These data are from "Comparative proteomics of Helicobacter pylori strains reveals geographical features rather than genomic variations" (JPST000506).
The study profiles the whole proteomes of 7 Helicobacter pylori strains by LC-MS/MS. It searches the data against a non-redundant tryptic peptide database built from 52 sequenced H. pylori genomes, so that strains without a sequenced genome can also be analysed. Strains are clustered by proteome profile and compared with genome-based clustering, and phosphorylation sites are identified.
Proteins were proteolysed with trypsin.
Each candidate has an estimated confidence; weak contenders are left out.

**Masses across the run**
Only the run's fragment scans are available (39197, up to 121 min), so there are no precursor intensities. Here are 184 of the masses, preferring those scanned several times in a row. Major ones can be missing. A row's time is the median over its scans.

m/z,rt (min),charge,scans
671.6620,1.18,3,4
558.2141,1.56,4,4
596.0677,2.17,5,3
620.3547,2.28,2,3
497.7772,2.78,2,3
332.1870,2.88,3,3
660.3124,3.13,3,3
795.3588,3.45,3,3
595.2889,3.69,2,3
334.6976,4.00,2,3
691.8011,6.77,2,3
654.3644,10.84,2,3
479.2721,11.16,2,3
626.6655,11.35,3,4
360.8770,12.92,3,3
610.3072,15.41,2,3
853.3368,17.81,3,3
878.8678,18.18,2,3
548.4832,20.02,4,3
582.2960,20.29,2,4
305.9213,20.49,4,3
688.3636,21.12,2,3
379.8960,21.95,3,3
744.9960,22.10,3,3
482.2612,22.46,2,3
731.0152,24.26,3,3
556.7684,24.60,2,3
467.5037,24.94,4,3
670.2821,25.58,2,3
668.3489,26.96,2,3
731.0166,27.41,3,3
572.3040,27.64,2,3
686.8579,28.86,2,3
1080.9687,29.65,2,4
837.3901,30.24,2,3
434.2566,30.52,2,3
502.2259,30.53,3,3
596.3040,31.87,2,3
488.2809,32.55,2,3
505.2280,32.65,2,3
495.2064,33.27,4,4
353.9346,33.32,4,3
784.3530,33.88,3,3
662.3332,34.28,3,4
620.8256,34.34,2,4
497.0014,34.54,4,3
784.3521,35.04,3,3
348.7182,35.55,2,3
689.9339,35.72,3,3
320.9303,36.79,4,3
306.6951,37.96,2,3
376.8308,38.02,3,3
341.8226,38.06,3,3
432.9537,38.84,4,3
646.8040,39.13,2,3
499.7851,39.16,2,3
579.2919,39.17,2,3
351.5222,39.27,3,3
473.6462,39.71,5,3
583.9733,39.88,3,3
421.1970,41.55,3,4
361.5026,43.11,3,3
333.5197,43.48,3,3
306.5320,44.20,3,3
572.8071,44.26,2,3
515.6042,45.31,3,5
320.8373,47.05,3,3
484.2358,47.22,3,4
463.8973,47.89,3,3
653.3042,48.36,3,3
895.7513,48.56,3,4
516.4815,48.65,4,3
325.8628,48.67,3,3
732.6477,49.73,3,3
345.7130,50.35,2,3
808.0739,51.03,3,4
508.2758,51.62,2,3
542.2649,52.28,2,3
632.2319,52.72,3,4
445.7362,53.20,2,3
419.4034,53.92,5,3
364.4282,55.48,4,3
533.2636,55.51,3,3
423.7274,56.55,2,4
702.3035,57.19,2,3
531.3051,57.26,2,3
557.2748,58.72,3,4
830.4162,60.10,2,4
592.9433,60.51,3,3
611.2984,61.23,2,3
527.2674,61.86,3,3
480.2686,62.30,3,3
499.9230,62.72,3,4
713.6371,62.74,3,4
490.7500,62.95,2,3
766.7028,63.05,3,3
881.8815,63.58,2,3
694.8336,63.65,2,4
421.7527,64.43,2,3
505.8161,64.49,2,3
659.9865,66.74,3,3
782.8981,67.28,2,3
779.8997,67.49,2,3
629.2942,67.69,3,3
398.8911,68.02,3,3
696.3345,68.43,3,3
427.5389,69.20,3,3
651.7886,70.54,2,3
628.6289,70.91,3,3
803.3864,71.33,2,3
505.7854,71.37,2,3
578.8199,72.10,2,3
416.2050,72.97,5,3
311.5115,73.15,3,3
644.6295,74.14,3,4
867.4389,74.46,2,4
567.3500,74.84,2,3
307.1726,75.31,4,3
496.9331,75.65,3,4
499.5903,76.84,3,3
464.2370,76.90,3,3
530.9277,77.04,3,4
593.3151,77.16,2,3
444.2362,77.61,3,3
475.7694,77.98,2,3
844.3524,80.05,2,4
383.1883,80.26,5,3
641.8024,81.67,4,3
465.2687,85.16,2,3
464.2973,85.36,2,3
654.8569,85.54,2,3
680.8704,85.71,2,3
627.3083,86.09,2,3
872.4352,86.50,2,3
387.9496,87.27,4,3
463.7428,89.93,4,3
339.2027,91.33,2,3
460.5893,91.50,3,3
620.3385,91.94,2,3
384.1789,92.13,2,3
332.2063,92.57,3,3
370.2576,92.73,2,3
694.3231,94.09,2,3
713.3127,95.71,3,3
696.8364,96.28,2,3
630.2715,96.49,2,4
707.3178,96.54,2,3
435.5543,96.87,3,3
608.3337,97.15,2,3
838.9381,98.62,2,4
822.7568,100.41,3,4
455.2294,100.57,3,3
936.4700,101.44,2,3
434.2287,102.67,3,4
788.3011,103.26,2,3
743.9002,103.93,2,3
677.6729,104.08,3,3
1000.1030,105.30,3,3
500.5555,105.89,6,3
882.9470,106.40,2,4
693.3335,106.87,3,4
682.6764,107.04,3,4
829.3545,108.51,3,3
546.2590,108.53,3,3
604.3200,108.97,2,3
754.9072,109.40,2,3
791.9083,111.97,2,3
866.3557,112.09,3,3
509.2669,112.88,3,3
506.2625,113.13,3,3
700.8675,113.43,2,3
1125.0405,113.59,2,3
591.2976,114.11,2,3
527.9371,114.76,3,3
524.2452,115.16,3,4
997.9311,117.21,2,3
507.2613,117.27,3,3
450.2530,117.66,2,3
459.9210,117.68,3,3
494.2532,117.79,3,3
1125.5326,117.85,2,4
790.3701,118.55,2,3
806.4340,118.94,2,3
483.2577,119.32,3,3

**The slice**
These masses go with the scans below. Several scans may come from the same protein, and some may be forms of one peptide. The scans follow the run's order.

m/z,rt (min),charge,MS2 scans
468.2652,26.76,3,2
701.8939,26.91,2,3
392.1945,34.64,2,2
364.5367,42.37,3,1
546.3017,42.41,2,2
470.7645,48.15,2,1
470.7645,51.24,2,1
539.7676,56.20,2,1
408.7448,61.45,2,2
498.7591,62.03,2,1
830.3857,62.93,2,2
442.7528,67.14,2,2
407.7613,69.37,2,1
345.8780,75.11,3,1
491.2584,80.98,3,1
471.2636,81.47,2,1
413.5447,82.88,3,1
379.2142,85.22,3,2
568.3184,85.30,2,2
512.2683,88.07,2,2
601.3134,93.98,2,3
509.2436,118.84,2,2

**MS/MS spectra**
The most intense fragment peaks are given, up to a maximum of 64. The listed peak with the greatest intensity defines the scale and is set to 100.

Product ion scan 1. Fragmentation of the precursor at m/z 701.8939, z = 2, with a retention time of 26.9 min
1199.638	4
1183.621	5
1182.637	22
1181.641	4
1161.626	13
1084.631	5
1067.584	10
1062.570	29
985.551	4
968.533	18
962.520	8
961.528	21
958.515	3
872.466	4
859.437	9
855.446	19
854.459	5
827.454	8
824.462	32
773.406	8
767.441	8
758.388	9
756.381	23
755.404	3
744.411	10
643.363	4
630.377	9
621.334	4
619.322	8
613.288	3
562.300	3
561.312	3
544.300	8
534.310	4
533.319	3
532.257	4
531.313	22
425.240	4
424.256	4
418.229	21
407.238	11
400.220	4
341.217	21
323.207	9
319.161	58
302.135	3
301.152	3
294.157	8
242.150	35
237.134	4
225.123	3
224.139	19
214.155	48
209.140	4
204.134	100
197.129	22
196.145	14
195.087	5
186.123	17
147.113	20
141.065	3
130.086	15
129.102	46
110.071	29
Annotation: {"y(2)": 204.13, "y(3)": 319.16, "a(2)": 214.16, "y(1)-H2O": 129.10, "b(2)": 242.15, "y(8)": 824.46, "y(10)": 1062.57, "Imm-H": 110.07, "b(7)-NH3": 756.38, "b(11)-NH3": 1182.64, "y(5)": 531.31, "b(3)": 341.22, "y(4)": 418.23, "y(9)": 961.53, "y(1)": 147.11, "b(2)-H2O": 224.14, "b(8)-NH3": 855.45, "b(9)-NH3": 968.53, "y(2)-H2O": 186.12, "y(1)-NH3": 130.09, "y(11)": 1161.63, "int GHVL": 407.24, "b(3)-H2O": 323.21, "y(6)": 630.38, "int GHV": 294.16, "b(6)-NH3": 619.32, "y(7)": 767.44, "b(7)": 773.41, "b(10)": 1084.63, "int HG": 195.09, "b(8)-H2O": 854.46, "b(4)-NH3": 425.24, "b(4)-H2O": 424.26, "int HV-CO": 209.14, "b(11)-H2O": 1181.64, "b(9)": 985.55, "int HV": 237.13, "b(8)": 872.47, "y(4)-H2O": 400.22, "y(3)-H2O": 301.15, "b(5)-NH3": 562.30, "y(3)-NH3": 302.14, "b(2)-NH3": 225.12, "b(5)-H2O": 561.31}
Proposed peptides:
  QLVTHGHVLVDGK: 99%

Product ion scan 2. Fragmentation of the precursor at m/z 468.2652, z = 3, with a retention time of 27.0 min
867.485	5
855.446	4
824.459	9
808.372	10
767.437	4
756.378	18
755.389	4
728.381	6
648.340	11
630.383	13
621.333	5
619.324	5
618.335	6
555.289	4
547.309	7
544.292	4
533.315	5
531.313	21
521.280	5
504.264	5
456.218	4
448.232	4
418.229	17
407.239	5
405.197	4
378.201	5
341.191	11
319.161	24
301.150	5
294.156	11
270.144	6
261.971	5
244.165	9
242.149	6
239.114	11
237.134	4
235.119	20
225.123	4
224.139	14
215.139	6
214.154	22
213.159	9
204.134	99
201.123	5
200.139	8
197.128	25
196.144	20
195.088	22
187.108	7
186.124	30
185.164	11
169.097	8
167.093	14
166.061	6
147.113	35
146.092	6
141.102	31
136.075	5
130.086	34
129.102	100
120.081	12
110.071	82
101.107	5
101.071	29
Same neutral mass as scan 1, at another charge and at about the same time. The peaks in common include scan 1's y(1), y(2), y(3), y(4), y(5), y(6), y(7) and y(8).
Annotation: {"y(1)-H2O": 129.10, "y(2)": 204.13, "Imm-H": 110.07, "y(1)": 147.11, "y(1)-NH3": 130.09, "y(2)-H2O": 186.12, "a(1)": 101.07, "y(3)": 319.16, "int HG": 195.09, "a(2)": 214.15, "y(5)": 531.31, "b(7)-NH3": 756.38, "y(4)": 418.23, "int HG-CO": 167.09, "b(2)-H2O": 224.14, "y(6)": 630.38, "int LV-CO": 185.16, "int TH": 239.11, "int GHV": 294.16, "int LV": 213.16, "y(8)": 824.46, "y(2)-NH3": 187.11, "b(2)": 242.15, "b(6)-H2O": 618.34, "b(7)-H2O(2+)": 378.20, "Imm-K": 101.11, "int VT": 201.12, "int GHVL": 407.24, "b(6)-NH3": 619.32, "y(3)-H2O": 301.15, "int HV": 237.13, "b(2)-NH3": 225.12, "b(7)-H2O": 755.39, "y(7)": 767.44, "b(8)-NH3": 855.45}
Proposed peptides:
  QLVTHGHVLVDGK: 99%

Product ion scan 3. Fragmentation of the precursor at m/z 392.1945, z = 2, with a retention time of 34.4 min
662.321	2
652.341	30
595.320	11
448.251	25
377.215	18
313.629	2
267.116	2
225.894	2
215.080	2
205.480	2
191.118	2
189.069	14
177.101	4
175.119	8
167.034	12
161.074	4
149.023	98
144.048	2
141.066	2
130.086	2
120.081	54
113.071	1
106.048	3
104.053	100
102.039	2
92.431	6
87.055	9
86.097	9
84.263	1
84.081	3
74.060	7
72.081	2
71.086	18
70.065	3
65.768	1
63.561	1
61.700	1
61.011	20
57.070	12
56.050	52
Annotation: {"Imm-M": 104.05, "Imm-F": 120.08, "y(6)": 652.34, "y(4)": 448.25, "y(3)": 377.22, "b(2)": 189.07, "y(5)": 595.32, "y(1)": 175.12, "Imm-T": 74.06, "a(2)": 161.07}
Proposed peptides:
  MGFATTR: 99%

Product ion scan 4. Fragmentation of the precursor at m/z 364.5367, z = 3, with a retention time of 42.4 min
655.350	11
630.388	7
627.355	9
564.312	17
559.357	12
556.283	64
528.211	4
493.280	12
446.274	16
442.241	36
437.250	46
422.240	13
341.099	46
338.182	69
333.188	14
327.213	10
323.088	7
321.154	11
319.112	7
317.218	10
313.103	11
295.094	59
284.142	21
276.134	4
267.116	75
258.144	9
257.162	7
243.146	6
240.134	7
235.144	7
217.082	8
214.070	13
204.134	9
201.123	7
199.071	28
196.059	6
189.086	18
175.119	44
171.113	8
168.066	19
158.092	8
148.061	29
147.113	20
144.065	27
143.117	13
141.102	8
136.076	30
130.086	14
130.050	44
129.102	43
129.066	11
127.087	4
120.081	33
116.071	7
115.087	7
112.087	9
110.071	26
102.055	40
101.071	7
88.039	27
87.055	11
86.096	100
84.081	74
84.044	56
Annotation: {"Imm-L/I": 86.10, "y(2)": 338.18, "b(4)": 556.28, "y(3)": 437.25, "y(1)": 175.12, "b(3)": 442.24, "Imm-Y": 136.08, "Imm-D": 88.04, "b(5)": 655.35, "Imm-N": 87.06, "y(2)-NH3": 321.15, "b(2)": 327.21, "a(5)": 627.36, "Imm-R-NH3": 112.09, "y(1)-NH3": 158.09}
Proposed peptides:
  (cam)-RLDNVVYR: 65%
  another sequence or form: 35%

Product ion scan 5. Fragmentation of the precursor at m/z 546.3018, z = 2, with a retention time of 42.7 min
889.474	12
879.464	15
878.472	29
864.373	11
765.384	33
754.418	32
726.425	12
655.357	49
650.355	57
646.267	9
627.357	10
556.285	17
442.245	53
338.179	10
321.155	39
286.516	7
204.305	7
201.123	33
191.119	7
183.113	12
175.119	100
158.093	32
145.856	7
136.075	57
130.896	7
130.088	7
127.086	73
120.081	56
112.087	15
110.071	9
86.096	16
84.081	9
Annotation: {"y(1)": 175.12, "y(5)": 650.36, "Imm-Y": 136.08, "b(3)": 442.25, "b(5)": 655.36, "y(2)-NH3": 321.16, "y(6)": 765.38, "b(6)": 754.42, "y(1)-NH3": 158.09, "y(7)": 878.47, "b(4)": 556.29, "Imm-L/I": 86.10, "Imm-R-NH3": 112.09, "a(6)": 726.43, "a(5)": 627.36, "y(2)": 338.18}
Proposed peptides:
  (cam)-RLDNVVYR: 90%

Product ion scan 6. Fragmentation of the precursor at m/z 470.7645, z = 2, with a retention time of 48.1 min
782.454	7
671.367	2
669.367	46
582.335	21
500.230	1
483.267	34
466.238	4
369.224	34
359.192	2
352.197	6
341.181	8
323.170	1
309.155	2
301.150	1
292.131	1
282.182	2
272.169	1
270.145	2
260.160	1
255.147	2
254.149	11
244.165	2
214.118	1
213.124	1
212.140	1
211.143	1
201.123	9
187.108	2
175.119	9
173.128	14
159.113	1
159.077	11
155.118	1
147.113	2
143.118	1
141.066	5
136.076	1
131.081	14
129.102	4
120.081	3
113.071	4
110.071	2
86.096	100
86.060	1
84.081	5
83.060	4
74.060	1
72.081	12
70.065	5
Annotation: {"Imm-L/I": 86.10, "y(4)": 483.27, "y(3)": 369.22, "y(5)": 582.34, "a(2)": 131.08, "int SL-CO": 173.13, "Imm-V": 72.08, "b(2)": 159.08, "b(3)-H2O": 254.15, "int SL": 201.12, "y(1)": 175.12, "b(4)-H2O": 341.18, "y(7)": 782.45, "y(3)-NH3": 352.20, "Imm-P": 70.07, "b(2)-H2O": 141.07, "y(4)-NH3": 466.24, "b(4)": 359.19, "a(3)": 244.17, "y(2)-NH3": 255.15, "int NPP": 309.16, "int SV": 187.11, "int SVN": 301.15, "int SV-CO": 159.11, "y(2)": 272.17, "int VN": 214.12}
Proposed peptides:
  ASLSVNPPR: 99%

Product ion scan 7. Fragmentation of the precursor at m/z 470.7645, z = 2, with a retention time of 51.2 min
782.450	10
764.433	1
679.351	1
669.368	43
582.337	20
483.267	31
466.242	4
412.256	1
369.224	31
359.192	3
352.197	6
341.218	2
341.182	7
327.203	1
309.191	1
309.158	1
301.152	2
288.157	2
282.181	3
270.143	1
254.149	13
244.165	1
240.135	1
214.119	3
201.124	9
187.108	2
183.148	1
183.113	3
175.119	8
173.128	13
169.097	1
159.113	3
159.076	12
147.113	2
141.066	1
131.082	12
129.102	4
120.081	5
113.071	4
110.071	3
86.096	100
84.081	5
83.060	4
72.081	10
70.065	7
Same precursor as scan 6, but 3 min later. The peaks in common include scan 6's b(2), b(4), y(1), y(3), y(4), y(5) and y(7).
Annotation: {"Imm-L/I": 86.10, "y(4)": 483.27, "y(3)": 369.22, "y(5)": 582.34, "int SL-CO": 173.13, "b(3)-H2O": 254.15, "a(2)": 131.08, "b(2)": 159.08, "y(7)": 782.45, "Imm-V": 72.08, "int SL": 201.12, "y(1)": 175.12, "Imm-P": 70.07, "b(4)-H2O": 341.18, "y(3)-NH3": 352.20, "y(4)-NH3": 466.24, "int SV-CO": 159.11, "b(4)": 359.19, "int SL-H2O": 183.11, "int VN": 214.12, "int SV": 187.11, "int SVN": 301.15, "int SLS": 288.16, "b(2)-H2O": 141.07, "int NPP": 309.16, "int SLS-H2O": 270.14, "a(3)": 244.17, "int SV-H2O": 169.10}
Proposed peptides:
  ASLSVNPPR: 99%

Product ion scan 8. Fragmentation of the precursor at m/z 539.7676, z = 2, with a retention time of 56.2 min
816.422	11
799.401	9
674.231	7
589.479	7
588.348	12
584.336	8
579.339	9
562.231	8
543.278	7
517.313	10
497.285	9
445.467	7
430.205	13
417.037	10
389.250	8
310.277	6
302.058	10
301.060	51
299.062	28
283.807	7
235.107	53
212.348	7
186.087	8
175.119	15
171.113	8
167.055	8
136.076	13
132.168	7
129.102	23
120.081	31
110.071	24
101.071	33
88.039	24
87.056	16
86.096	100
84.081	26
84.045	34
Annotation: {"Imm-L/I": 86.10, "a(2)": 235.11, "Imm-Q-NH3": 84.05, "Imm-Q": 101.07, "Imm-F": 120.08, "a(1)": 88.04, "Imm-N": 87.06, "y(1)": 175.12, "y(5)": 588.35, "y(7)": 816.42, "y(4)": 517.31, "y(7)-NH3": 799.40, "b(5)": 562.23, "int NA": 186.09, "y(3)": 389.25}
Proposed peptides:
  DFNNAQITR: 99%

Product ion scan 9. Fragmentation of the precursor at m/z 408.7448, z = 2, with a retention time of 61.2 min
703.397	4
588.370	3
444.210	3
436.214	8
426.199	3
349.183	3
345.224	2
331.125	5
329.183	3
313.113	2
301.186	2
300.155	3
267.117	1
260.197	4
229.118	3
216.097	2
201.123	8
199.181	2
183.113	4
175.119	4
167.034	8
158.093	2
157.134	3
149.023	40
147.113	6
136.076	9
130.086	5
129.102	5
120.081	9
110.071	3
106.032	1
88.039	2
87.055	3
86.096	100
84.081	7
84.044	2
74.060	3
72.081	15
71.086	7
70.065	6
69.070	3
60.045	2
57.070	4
Annotation: {"Imm-L/I": 86.10, "a(2)": 201.12, "Imm-K-NH3": 84.08, "y(1)": 147.11, "y(1)-H2O": 129.10, "int DNT": 331.13, "y(1)-NH3": 130.09, "y(2)": 260.20, "y(6)": 703.40, "b(4)-H2O": 426.20, "b(4)": 444.21, "Imm-N": 87.06, "y(5)": 588.37, "b(2)": 229.12, "int NTL": 329.18, "Imm-T": 74.06, "int NT": 216.10, "Imm-D": 88.04, "int DNT-H2O": 313.11}
Proposed peptides:
  IDNTLIK: 50%
  LDNTLIK: 50%
These differ only by I and L, which have the same mass.

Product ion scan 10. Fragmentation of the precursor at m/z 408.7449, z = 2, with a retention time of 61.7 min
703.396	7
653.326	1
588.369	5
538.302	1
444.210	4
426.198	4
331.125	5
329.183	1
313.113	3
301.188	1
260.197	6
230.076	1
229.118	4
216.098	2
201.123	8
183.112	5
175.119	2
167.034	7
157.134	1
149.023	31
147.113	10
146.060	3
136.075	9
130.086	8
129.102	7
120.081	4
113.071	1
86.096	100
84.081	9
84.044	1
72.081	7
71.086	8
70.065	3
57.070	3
Annotation: {"Imm-L/I": 86.10, "y(1)": 147.11, "Imm-K-NH3": 84.08, "a(2)": 201.12, "y(1)-NH3": 130.09, "y(1)-H2O": 129.10, "y(6)": 703.40, "y(2)": 260.20, "int DNT": 331.13, "y(5)": 588.37, "b(4)": 444.21, "b(4)-H2O": 426.20, "b(2)": 229.12, "int DNT-H2O": 313.11, "int NT": 216.10, "int DN": 230.08, "int NTL": 329.18}
Proposed peptides:
  IDNTLIK: 50%
  LDNTLIK: 50%
These differ only by I and L, which have the same mass.

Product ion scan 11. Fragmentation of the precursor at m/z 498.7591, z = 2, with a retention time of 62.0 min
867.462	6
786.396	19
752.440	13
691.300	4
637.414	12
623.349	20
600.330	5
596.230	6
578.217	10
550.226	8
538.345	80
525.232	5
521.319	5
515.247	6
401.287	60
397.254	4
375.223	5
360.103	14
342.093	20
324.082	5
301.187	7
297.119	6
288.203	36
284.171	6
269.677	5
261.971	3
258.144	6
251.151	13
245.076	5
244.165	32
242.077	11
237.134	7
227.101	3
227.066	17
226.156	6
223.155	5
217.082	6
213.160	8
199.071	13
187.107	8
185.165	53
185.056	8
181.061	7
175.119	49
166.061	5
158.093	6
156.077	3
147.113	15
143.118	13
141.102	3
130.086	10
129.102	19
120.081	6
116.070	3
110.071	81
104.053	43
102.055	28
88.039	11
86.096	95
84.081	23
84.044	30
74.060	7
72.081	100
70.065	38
Annotation: {"Imm-V": 72.08, "Imm-L/I": 86.10, "Imm-H": 110.07, "y(4)": 538.35, "y(3)": 401.29, "y(1)": 175.12, "y(2)": 288.20, "Imm-E-H2O": 84.04, "a(1)": 102.06, "b(3)-H2O": 342.09, "b(2)-H2O": 227.07, "b(3)": 360.10, "int HL": 251.15, "y(6)": 752.44, "y(5)": 637.41, "Imm-D": 88.04, "b(5)-H2O": 578.22, "int VH": 237.13, "y(1)-NH3": 158.09, "a(2)": 217.08, "y(7)": 867.46, "b(5)": 596.23, "int HL-CO": 223.16, "y(4)-NH3": 521.32, "y(4)(2+)": 269.68, "b(2)": 245.08, "b(6)-H2O": 691.30}
Proposed peptides:
  EDDVHLLR: 99%

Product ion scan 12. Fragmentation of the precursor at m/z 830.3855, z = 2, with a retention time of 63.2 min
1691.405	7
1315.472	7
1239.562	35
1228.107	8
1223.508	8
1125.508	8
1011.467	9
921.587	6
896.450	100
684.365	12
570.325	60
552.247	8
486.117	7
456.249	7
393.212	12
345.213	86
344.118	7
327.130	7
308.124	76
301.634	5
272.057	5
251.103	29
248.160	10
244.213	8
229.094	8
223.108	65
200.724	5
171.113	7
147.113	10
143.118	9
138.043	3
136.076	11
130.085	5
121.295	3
Annotation: {"y(8)": 896.45, "y(3)": 345.21, "b(3)": 308.12, "a(2)": 223.11, "y(5)": 570.33, "y(11)": 1239.56, "b(2)": 251.10, "y(6)": 684.37, "Imm-Y": 136.08, "y(2)": 248.16, "y(1)": 147.11, "y(9)": 1011.47, "int GL-CO": 143.12, "int NN": 229.09, "y(10)": 1125.51, "int NDP": 327.13, "y(4)-NH3": 456.25, "int NND": 344.12, "int GL": 171.11, "y(1)-NH3": 130.09}
Proposed peptides:
  SYGLNNDPDNPQPTK: 99%

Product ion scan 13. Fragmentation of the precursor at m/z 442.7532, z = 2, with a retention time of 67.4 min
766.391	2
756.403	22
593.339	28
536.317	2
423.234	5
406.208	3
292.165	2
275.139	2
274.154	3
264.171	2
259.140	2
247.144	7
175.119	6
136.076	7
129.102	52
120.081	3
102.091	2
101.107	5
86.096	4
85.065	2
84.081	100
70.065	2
Annotation: {"Imm-K-NH3": 84.08, "y(5)": 593.34, "y(6)": 756.40, "Imm-Y": 136.08, "y(1)": 175.12, "y(3)": 423.23, "a(1)": 101.11, "Imm-L/I": 86.10, "y(3)-NH3": 406.21, "b(2)-H2O": 274.15, "Imm-F": 120.08, "y(2)-NH3": 259.14, "b(2)": 292.17, "b(2)-NH3": 275.14, "a(2)": 264.17, "y(4)": 536.32}
Proposed peptides:
  KYGIFTR: 99%

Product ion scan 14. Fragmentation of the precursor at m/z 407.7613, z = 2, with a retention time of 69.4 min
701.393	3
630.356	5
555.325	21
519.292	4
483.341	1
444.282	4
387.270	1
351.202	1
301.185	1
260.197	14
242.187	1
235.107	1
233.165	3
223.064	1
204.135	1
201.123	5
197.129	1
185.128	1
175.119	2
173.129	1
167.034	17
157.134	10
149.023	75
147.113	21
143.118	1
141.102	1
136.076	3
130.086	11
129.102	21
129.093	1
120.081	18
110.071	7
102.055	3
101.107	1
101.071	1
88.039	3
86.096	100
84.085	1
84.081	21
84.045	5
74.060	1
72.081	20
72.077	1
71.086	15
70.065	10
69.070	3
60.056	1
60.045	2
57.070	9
Annotation: none made
Proposed peptides: no confident match

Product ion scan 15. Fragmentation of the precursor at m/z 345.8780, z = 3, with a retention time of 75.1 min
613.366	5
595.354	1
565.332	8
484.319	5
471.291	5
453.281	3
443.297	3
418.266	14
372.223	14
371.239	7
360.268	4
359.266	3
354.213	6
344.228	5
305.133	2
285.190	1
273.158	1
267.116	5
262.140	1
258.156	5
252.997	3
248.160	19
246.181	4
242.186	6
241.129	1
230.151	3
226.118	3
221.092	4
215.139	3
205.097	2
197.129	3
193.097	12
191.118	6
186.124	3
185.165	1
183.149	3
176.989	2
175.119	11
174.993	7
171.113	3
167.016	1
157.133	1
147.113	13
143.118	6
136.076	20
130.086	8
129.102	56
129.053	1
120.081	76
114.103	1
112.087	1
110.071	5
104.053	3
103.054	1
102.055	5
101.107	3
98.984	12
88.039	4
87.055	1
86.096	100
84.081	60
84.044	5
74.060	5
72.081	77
Annotation: {"Imm-L/I": 86.10, "Imm-V": 72.08, "Imm-F": 120.08, "Imm-K-NH3": 84.08, "y(1)-H2O": 129.10, "y(2)": 248.16, "b(4)": 372.22, "y(4)": 418.27, "y(1)": 147.11, "y(5)": 565.33, "y(1)-NH3": 130.09, "int GI-CO": 143.12, "b(4)-H2O": 354.21, "b(5)": 471.29, "y(1)(2+)": 74.06, "a(4)": 344.23, "b(2)": 186.12, "int IT": 215.14, "y(2)-H2O": 230.15, "a(5)": 443.30, "int GI": 171.11, "a(1)": 101.11, "b(5)-H2O": 453.28, "int IT-H2O": 197.13, "int FG": 205.10, "b(3)": 273.16}
Proposed peptides:
  KGSVVFGITK: 99%

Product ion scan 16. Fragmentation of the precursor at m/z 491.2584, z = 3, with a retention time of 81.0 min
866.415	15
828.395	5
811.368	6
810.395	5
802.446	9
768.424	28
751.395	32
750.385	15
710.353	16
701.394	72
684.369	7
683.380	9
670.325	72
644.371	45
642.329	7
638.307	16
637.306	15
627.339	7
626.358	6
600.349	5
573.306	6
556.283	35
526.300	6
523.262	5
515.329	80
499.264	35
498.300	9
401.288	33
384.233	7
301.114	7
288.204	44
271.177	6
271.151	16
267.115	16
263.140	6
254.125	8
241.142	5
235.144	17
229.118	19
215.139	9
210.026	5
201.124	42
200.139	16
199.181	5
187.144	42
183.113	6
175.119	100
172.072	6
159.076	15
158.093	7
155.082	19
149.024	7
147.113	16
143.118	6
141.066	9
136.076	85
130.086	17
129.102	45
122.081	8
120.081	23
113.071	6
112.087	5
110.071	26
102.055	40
Annotation: {"y(1)": 175.12, "y(4)": 515.33, "y(6)": 701.39, "b(6)": 670.33, "y(5)": 644.37, "y(2)": 288.20, "int LD-CO": 201.12, "Imm-E": 102.06, "b(5)": 556.28, "b(4)": 499.26, "y(3)": 401.29, "int LD": 229.12, "b(2)": 271.15, "int TG": 159.08, "y(7)": 802.45, "y(4)-NH3": 498.30, "int TG-H2O": 141.07, "y(6)-H2O": 683.38, "b(2)-NH3": 254.13, "a(6)": 642.33, "int GEN": 301.11, "y(1)-NH3": 158.09, "y(5)-NH3": 627.34, "b(3)": 384.23, "y(6)-NH3": 684.37, "y(5)-H2O": 626.36, "y(2)-NH3": 271.18, "b(8)-NH3": 811.37, "int GN": 172.07, "b(8)": 828.40, "Imm-R-NH3": 112.09}
Proposed peptides:
  NRLDGNTGENLIR: 99%

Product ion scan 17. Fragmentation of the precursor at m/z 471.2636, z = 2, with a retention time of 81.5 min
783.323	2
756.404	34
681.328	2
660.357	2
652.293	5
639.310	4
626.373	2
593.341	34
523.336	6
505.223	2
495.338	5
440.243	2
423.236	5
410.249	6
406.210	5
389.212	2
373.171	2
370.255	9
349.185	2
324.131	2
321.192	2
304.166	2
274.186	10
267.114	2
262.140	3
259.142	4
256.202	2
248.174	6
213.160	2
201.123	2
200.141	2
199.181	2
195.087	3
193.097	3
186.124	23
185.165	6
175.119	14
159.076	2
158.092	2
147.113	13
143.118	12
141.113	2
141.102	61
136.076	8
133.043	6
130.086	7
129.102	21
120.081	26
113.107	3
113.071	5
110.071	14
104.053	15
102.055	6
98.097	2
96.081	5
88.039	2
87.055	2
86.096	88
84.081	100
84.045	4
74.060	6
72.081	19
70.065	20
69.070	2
Relative to scan 13, the neutral mass is about 57.02 Da heavier. Shared peaks include that scan's y(1), y(3), y(5) and y(6). Shifted by that mass: that scan's b(2) to 349.19.
Annotation: {"Imm-K-NH3": 84.08, "Imm-L/I": 86.10, "y(5)": 593.34, "y(6)": 756.40, "Imm-F": 120.08, "b(1)": 186.12, "y(1)": 175.12, "Imm-Y": 136.08, "Imm-T": 74.06, "y(3)": 423.24, "b(3)": 406.21, "y(2)-NH3": 259.14, "y(1)-NH3": 158.09, "b(2)": 349.19, "a(2)": 321.19}
Proposed peptides:
  (cam)-KYGIFTR: 50%
  K(cam)YGIFTR: 35%
Too few site-determining ions to place the modification firmly.

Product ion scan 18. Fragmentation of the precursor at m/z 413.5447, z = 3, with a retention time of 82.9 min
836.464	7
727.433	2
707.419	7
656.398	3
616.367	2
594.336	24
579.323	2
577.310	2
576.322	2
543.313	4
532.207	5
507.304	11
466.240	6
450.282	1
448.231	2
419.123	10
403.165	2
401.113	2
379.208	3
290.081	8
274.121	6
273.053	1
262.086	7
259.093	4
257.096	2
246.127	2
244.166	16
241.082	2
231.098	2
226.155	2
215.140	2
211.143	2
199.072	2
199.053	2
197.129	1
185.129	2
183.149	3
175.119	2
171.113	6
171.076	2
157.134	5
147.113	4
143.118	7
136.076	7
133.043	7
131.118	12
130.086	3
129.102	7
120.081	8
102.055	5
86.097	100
Annotation: {"Imm-L/I": 86.10, "y(5)": 594.34, "y(4)": 507.30, "int C(cam)EE": 419.12, "int C(cam)E": 290.08, "Imm-F": 120.08, "Imm-C(cam)": 133.04, "y(7)": 836.46, "int C(cam)E-CO": 262.09, "y(6)": 707.42, "y(1)-H2O": 129.10, "b(2)": 274.12, "b(4)": 532.21, "Imm-E": 102.06, "y(1)": 147.11, "int EE": 259.09, "y(1)-NH3": 130.09, "int EE-H2O": 241.08, "int EE-CO": 231.10, "int SGFR": 448.23, "b(3)": 403.17, "y(5)-H2O": 576.32, "a(2)": 246.13, "y(5)-NH3": 577.31, "int C(cam)EE-H2O": 401.11, "y(3)": 450.28}
Proposed peptides:
  LC(cam)EEISGFRK: 99%

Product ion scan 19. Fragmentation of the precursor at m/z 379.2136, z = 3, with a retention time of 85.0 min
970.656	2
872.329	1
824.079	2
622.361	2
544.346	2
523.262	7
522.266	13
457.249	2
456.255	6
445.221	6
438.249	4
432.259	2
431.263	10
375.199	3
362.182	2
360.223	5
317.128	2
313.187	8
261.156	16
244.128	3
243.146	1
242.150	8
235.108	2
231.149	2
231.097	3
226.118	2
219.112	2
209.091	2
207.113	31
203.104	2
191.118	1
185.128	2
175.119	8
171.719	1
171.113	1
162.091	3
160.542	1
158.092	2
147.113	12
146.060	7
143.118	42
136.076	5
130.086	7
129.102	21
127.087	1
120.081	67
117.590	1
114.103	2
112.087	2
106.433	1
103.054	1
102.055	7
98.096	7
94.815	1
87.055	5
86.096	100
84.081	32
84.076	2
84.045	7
Annotation: {"Imm-L/I": 86.10, "Imm-F": 120.08, "int AV-CO": 143.12, "Imm-K-NH3": 84.08, "y(1)-H2O": 129.10, "y(2)": 261.16, "y(1)": 147.11, "y(4)": 431.26, "y(1)-NH3": 130.09, "b(4)": 445.22, "Imm-N": 87.06, "y(3)": 360.22, "b(8)(2+)": 438.25, "y(2)-NH3": 244.13, "int AF": 219.11, "int LA": 185.13, "int MNA": 317.13, "y(5)": 544.35, "int AV": 171.11, "int AF-CO": 191.12, "y(2)-H2O": 243.15}
Proposed peptides:
  KMNAFLAVNK: 99%

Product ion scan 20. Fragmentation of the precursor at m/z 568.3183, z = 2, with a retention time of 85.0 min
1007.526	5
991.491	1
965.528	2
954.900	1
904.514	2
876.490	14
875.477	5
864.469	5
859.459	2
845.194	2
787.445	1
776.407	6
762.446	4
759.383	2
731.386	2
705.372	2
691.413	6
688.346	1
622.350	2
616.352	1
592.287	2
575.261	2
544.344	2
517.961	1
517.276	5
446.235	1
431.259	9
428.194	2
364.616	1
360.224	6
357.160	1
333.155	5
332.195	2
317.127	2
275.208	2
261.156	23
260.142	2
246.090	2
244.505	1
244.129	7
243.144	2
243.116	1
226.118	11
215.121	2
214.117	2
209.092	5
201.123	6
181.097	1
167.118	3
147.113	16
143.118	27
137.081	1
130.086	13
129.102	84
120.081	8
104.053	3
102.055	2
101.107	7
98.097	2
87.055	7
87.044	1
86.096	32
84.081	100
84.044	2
Same neutral mass as scan 19, in a different charge state and at about the same time. Shared peaks include that scan's y(1), y(2), y(3), y(4) and y(5).
Annotation: {"Imm-K-NH3": 84.08, "y(1)-H2O": 129.10, "Imm-L/I": 86.10, "y(2)": 261.16, "y(1)": 147.11, "y(8)": 876.49, "y(1)-NH3": 130.09, "y(4)": 431.26, "Imm-F": 120.08, "y(2)-NH3": 244.13, "a(1)": 101.11, "Imm-N": 87.06, "b(7)": 776.41, "y(3)": 360.22, "y(6)": 691.41, "y(9)": 1007.53, "b(8)": 875.48, "int NAF": 333.16, "y(7)": 762.45, "Imm-M": 104.05, "b(6)": 705.37, "y(2)-H2O": 243.14, "y(5)": 544.34, "b(7)-NH3": 759.38, "b(5)": 592.29, "b(4)-NH3": 428.19, "b(2)": 260.14, "y(8)-NH3": 859.46, "int AFL": 332.20, "b(5)-NH3": 575.26, "int MNA": 317.13, "b(2)-NH3": 243.12, "b(6)-NH3": 688.35, "int NAFL": 446.24, "b(3)-NH3": 357.16}
Proposed peptides:
  KMNAFLAVNK: 99%

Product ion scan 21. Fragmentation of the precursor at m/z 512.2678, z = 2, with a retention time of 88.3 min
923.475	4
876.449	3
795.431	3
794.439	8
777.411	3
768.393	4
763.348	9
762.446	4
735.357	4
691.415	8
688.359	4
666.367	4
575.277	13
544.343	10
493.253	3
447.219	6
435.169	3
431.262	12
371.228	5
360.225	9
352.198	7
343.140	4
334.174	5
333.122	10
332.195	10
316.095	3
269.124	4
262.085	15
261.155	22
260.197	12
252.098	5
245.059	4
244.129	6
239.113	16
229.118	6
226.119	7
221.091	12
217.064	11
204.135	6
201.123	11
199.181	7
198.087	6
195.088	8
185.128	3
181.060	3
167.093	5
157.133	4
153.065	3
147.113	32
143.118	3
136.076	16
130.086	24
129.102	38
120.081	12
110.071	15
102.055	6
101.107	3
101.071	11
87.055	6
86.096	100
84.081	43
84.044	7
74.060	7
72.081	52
Against scan 19, the neutral mass is about 112.10 Da lighter. The peaks in common include scan 19's y(1), y(2), y(3), y(4) and y(5). Shifted by that mass: that scan's b(4) to 333.12 (b(3) here).
Annotation: {"Imm-L/I": 86.10, "Imm-V": 72.08, "Imm-K-NH3": 84.08, "y(1)-H2O": 129.10, "y(1)": 147.11, "y(1)-NH3": 130.09, "y(2)": 261.16, "b(2)": 262.09, "y(4)": 431.26, "Imm-F": 120.08, "int AFL": 332.20, "y(5)": 544.34, "b(3)": 333.12, "y(3)": 360.23, "y(6)": 691.42, "Imm-N": 87.06, "y(2)-NH3": 244.13, "b(2)-CH4SO": 198.09, "b(2)-NH3": 245.06, "b(3)-CH4SO": 269.12, "y(7)": 762.45, "int LA-CO": 157.13, "Imm-K": 101.11, "int LA": 185.13, "b(3)-NH3": 316.10}
Proposed peptides:
  M(ox)NAFLAVNK: 99%

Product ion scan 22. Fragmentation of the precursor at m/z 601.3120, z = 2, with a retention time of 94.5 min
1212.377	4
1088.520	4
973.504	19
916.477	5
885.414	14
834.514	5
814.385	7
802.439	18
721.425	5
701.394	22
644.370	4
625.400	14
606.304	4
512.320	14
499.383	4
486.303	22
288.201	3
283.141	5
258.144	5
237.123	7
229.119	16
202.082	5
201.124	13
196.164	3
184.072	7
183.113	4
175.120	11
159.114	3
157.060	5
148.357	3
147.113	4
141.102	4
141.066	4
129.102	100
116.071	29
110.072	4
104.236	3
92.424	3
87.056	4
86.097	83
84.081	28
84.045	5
Relative to scan 16, this peptide measures about 270.14 Da lighter. Shared peaks include scan 16's y(1), y(2), y(5), y(6) and y(7). Moved by the same mass: that scan's b(4) to 229.12 (b(2) here).
Annotation: {"Imm-L/I": 86.10, "y(6)": 701.39, "y(9)": 973.50, "y(7)": 802.44, "b(2)": 229.12, "a(2)": 201.12, "y(1)": 175.12, "a(3)": 258.14, "Imm-E-H2O": 84.05, "y(8)": 916.48, "y(5)": 644.37, "y(10)": 1088.52, "Imm-N": 87.06, "y(2)": 288.20}
Proposed peptides:
  LDGNTGENLIR: 99%

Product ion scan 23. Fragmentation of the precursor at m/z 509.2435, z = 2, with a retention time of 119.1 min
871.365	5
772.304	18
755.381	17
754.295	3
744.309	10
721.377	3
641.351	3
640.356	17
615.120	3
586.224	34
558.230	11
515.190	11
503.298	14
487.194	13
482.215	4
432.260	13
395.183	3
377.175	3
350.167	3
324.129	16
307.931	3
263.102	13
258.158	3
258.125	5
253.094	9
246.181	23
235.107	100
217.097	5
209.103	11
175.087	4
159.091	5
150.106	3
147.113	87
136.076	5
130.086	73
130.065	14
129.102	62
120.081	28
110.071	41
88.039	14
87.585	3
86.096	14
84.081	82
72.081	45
Annotation: {"a(2)": 235.11, "y(1)": 147.11, "Imm-K-NH3": 84.08, "y(1)-NH3": 130.09, "y(1)-H2O": 129.10, "Imm-V": 72.08, "Imm-H": 110.07, "b(5)": 586.22, "Imm-F": 120.08, "y(2)": 246.18, "b(6)": 772.30, "y(5)": 640.36, "y(6)": 755.38, "int DHA": 324.13, "y(4)": 503.30, "a(1)": 88.04, "a(4)": 487.19, "y(3)": 432.26, "b(2)": 263.10, "int HA": 209.10, "a(5)": 558.23, "b(4)": 515.19, "a(6)": 744.31, "int DH": 253.09, "int AW": 258.13, "b(7)": 871.37, "Imm-W": 159.09, "int HAW": 395.18, "b(6)-H2O": 754.30}
Proposed peptides:
  DFDHAWVK: 99%

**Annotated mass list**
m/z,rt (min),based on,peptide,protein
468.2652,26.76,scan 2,QLVTHGHVLVDGK,rpsD
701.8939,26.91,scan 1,QLVTHGHVLVDGK,rpsD
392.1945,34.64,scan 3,MGFATTR,rpsD
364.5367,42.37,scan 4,(cam)-RLDNVVYR (uncertain),"rpsD, if the peptide is right"
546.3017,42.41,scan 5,(cam)-RLDNVVYR,rpsD
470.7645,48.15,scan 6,ASLSVNPPR,pepA
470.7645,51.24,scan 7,ASLSVNPPR,pepA
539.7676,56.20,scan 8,DFNNAQITR,DNA repair protein RecN (A0A7K1NZC0)
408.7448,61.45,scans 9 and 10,IDNTLIK (I or L uncertain),a variant or close relative of DUF3971 domain-containing protein (A0A7K1P0Y6)
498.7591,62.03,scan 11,EDDVHLLR,pepA
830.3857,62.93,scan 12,SYGLNNDPDNPQPTK,DUF3971 domain-containing protein (A0A7K1P0Y6)
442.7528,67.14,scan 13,KYGIFTR,rpsD
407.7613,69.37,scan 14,unassigned,-
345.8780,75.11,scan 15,KGSVVFGITK,DUF3971 domain-containing protein (A0A7K1P0Y6)
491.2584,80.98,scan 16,NRLDGNTGENLIR,rpsD
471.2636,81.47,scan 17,(cam)-KYGIFTR (site uncertain),rpsD
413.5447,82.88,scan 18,LC(cam)EEISGFRK,DNA repair protein RecN (A0A7K1NZC0)
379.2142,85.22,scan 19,KMNAFLAVNK,pepA
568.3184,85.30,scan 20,KMNAFLAVNK,pepA
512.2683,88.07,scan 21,M(ox)NAFLAVNK,pepA
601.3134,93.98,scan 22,LDGNTGENLIR,rpsD
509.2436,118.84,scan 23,DFDHAWVK,a variant or close relative of pepA

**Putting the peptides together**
- Scans 1, 2, 3, 5, 13, 16, 17 and 22: 6 peptides of Small ribosomal subunit protein uS4 (rpsD, Q9ZJT4). These scans cover residues 82-94, 99-113, 118-130 and 180-186 of its 208 residues. Scan 4 may belong here too.
- Scans 6, 7, 11, 19, 20, 21 and 23: 5 peptides of Cytosol aminopeptidase (pepA, O25294) or of its close relatives.
- Scans 8 and 18: 2 peptides of DNA repair protein RecN (F7218_02750, A0A7K1NZC0). These scans cover residues 3-11 and 342-351 of its 524 residues.
- Scans 9, 10, 12 and 15: 3 peptides of DUF3971 domain-containing protein (F7218_05790, A0A7K1P0Y6) or of its close relatives.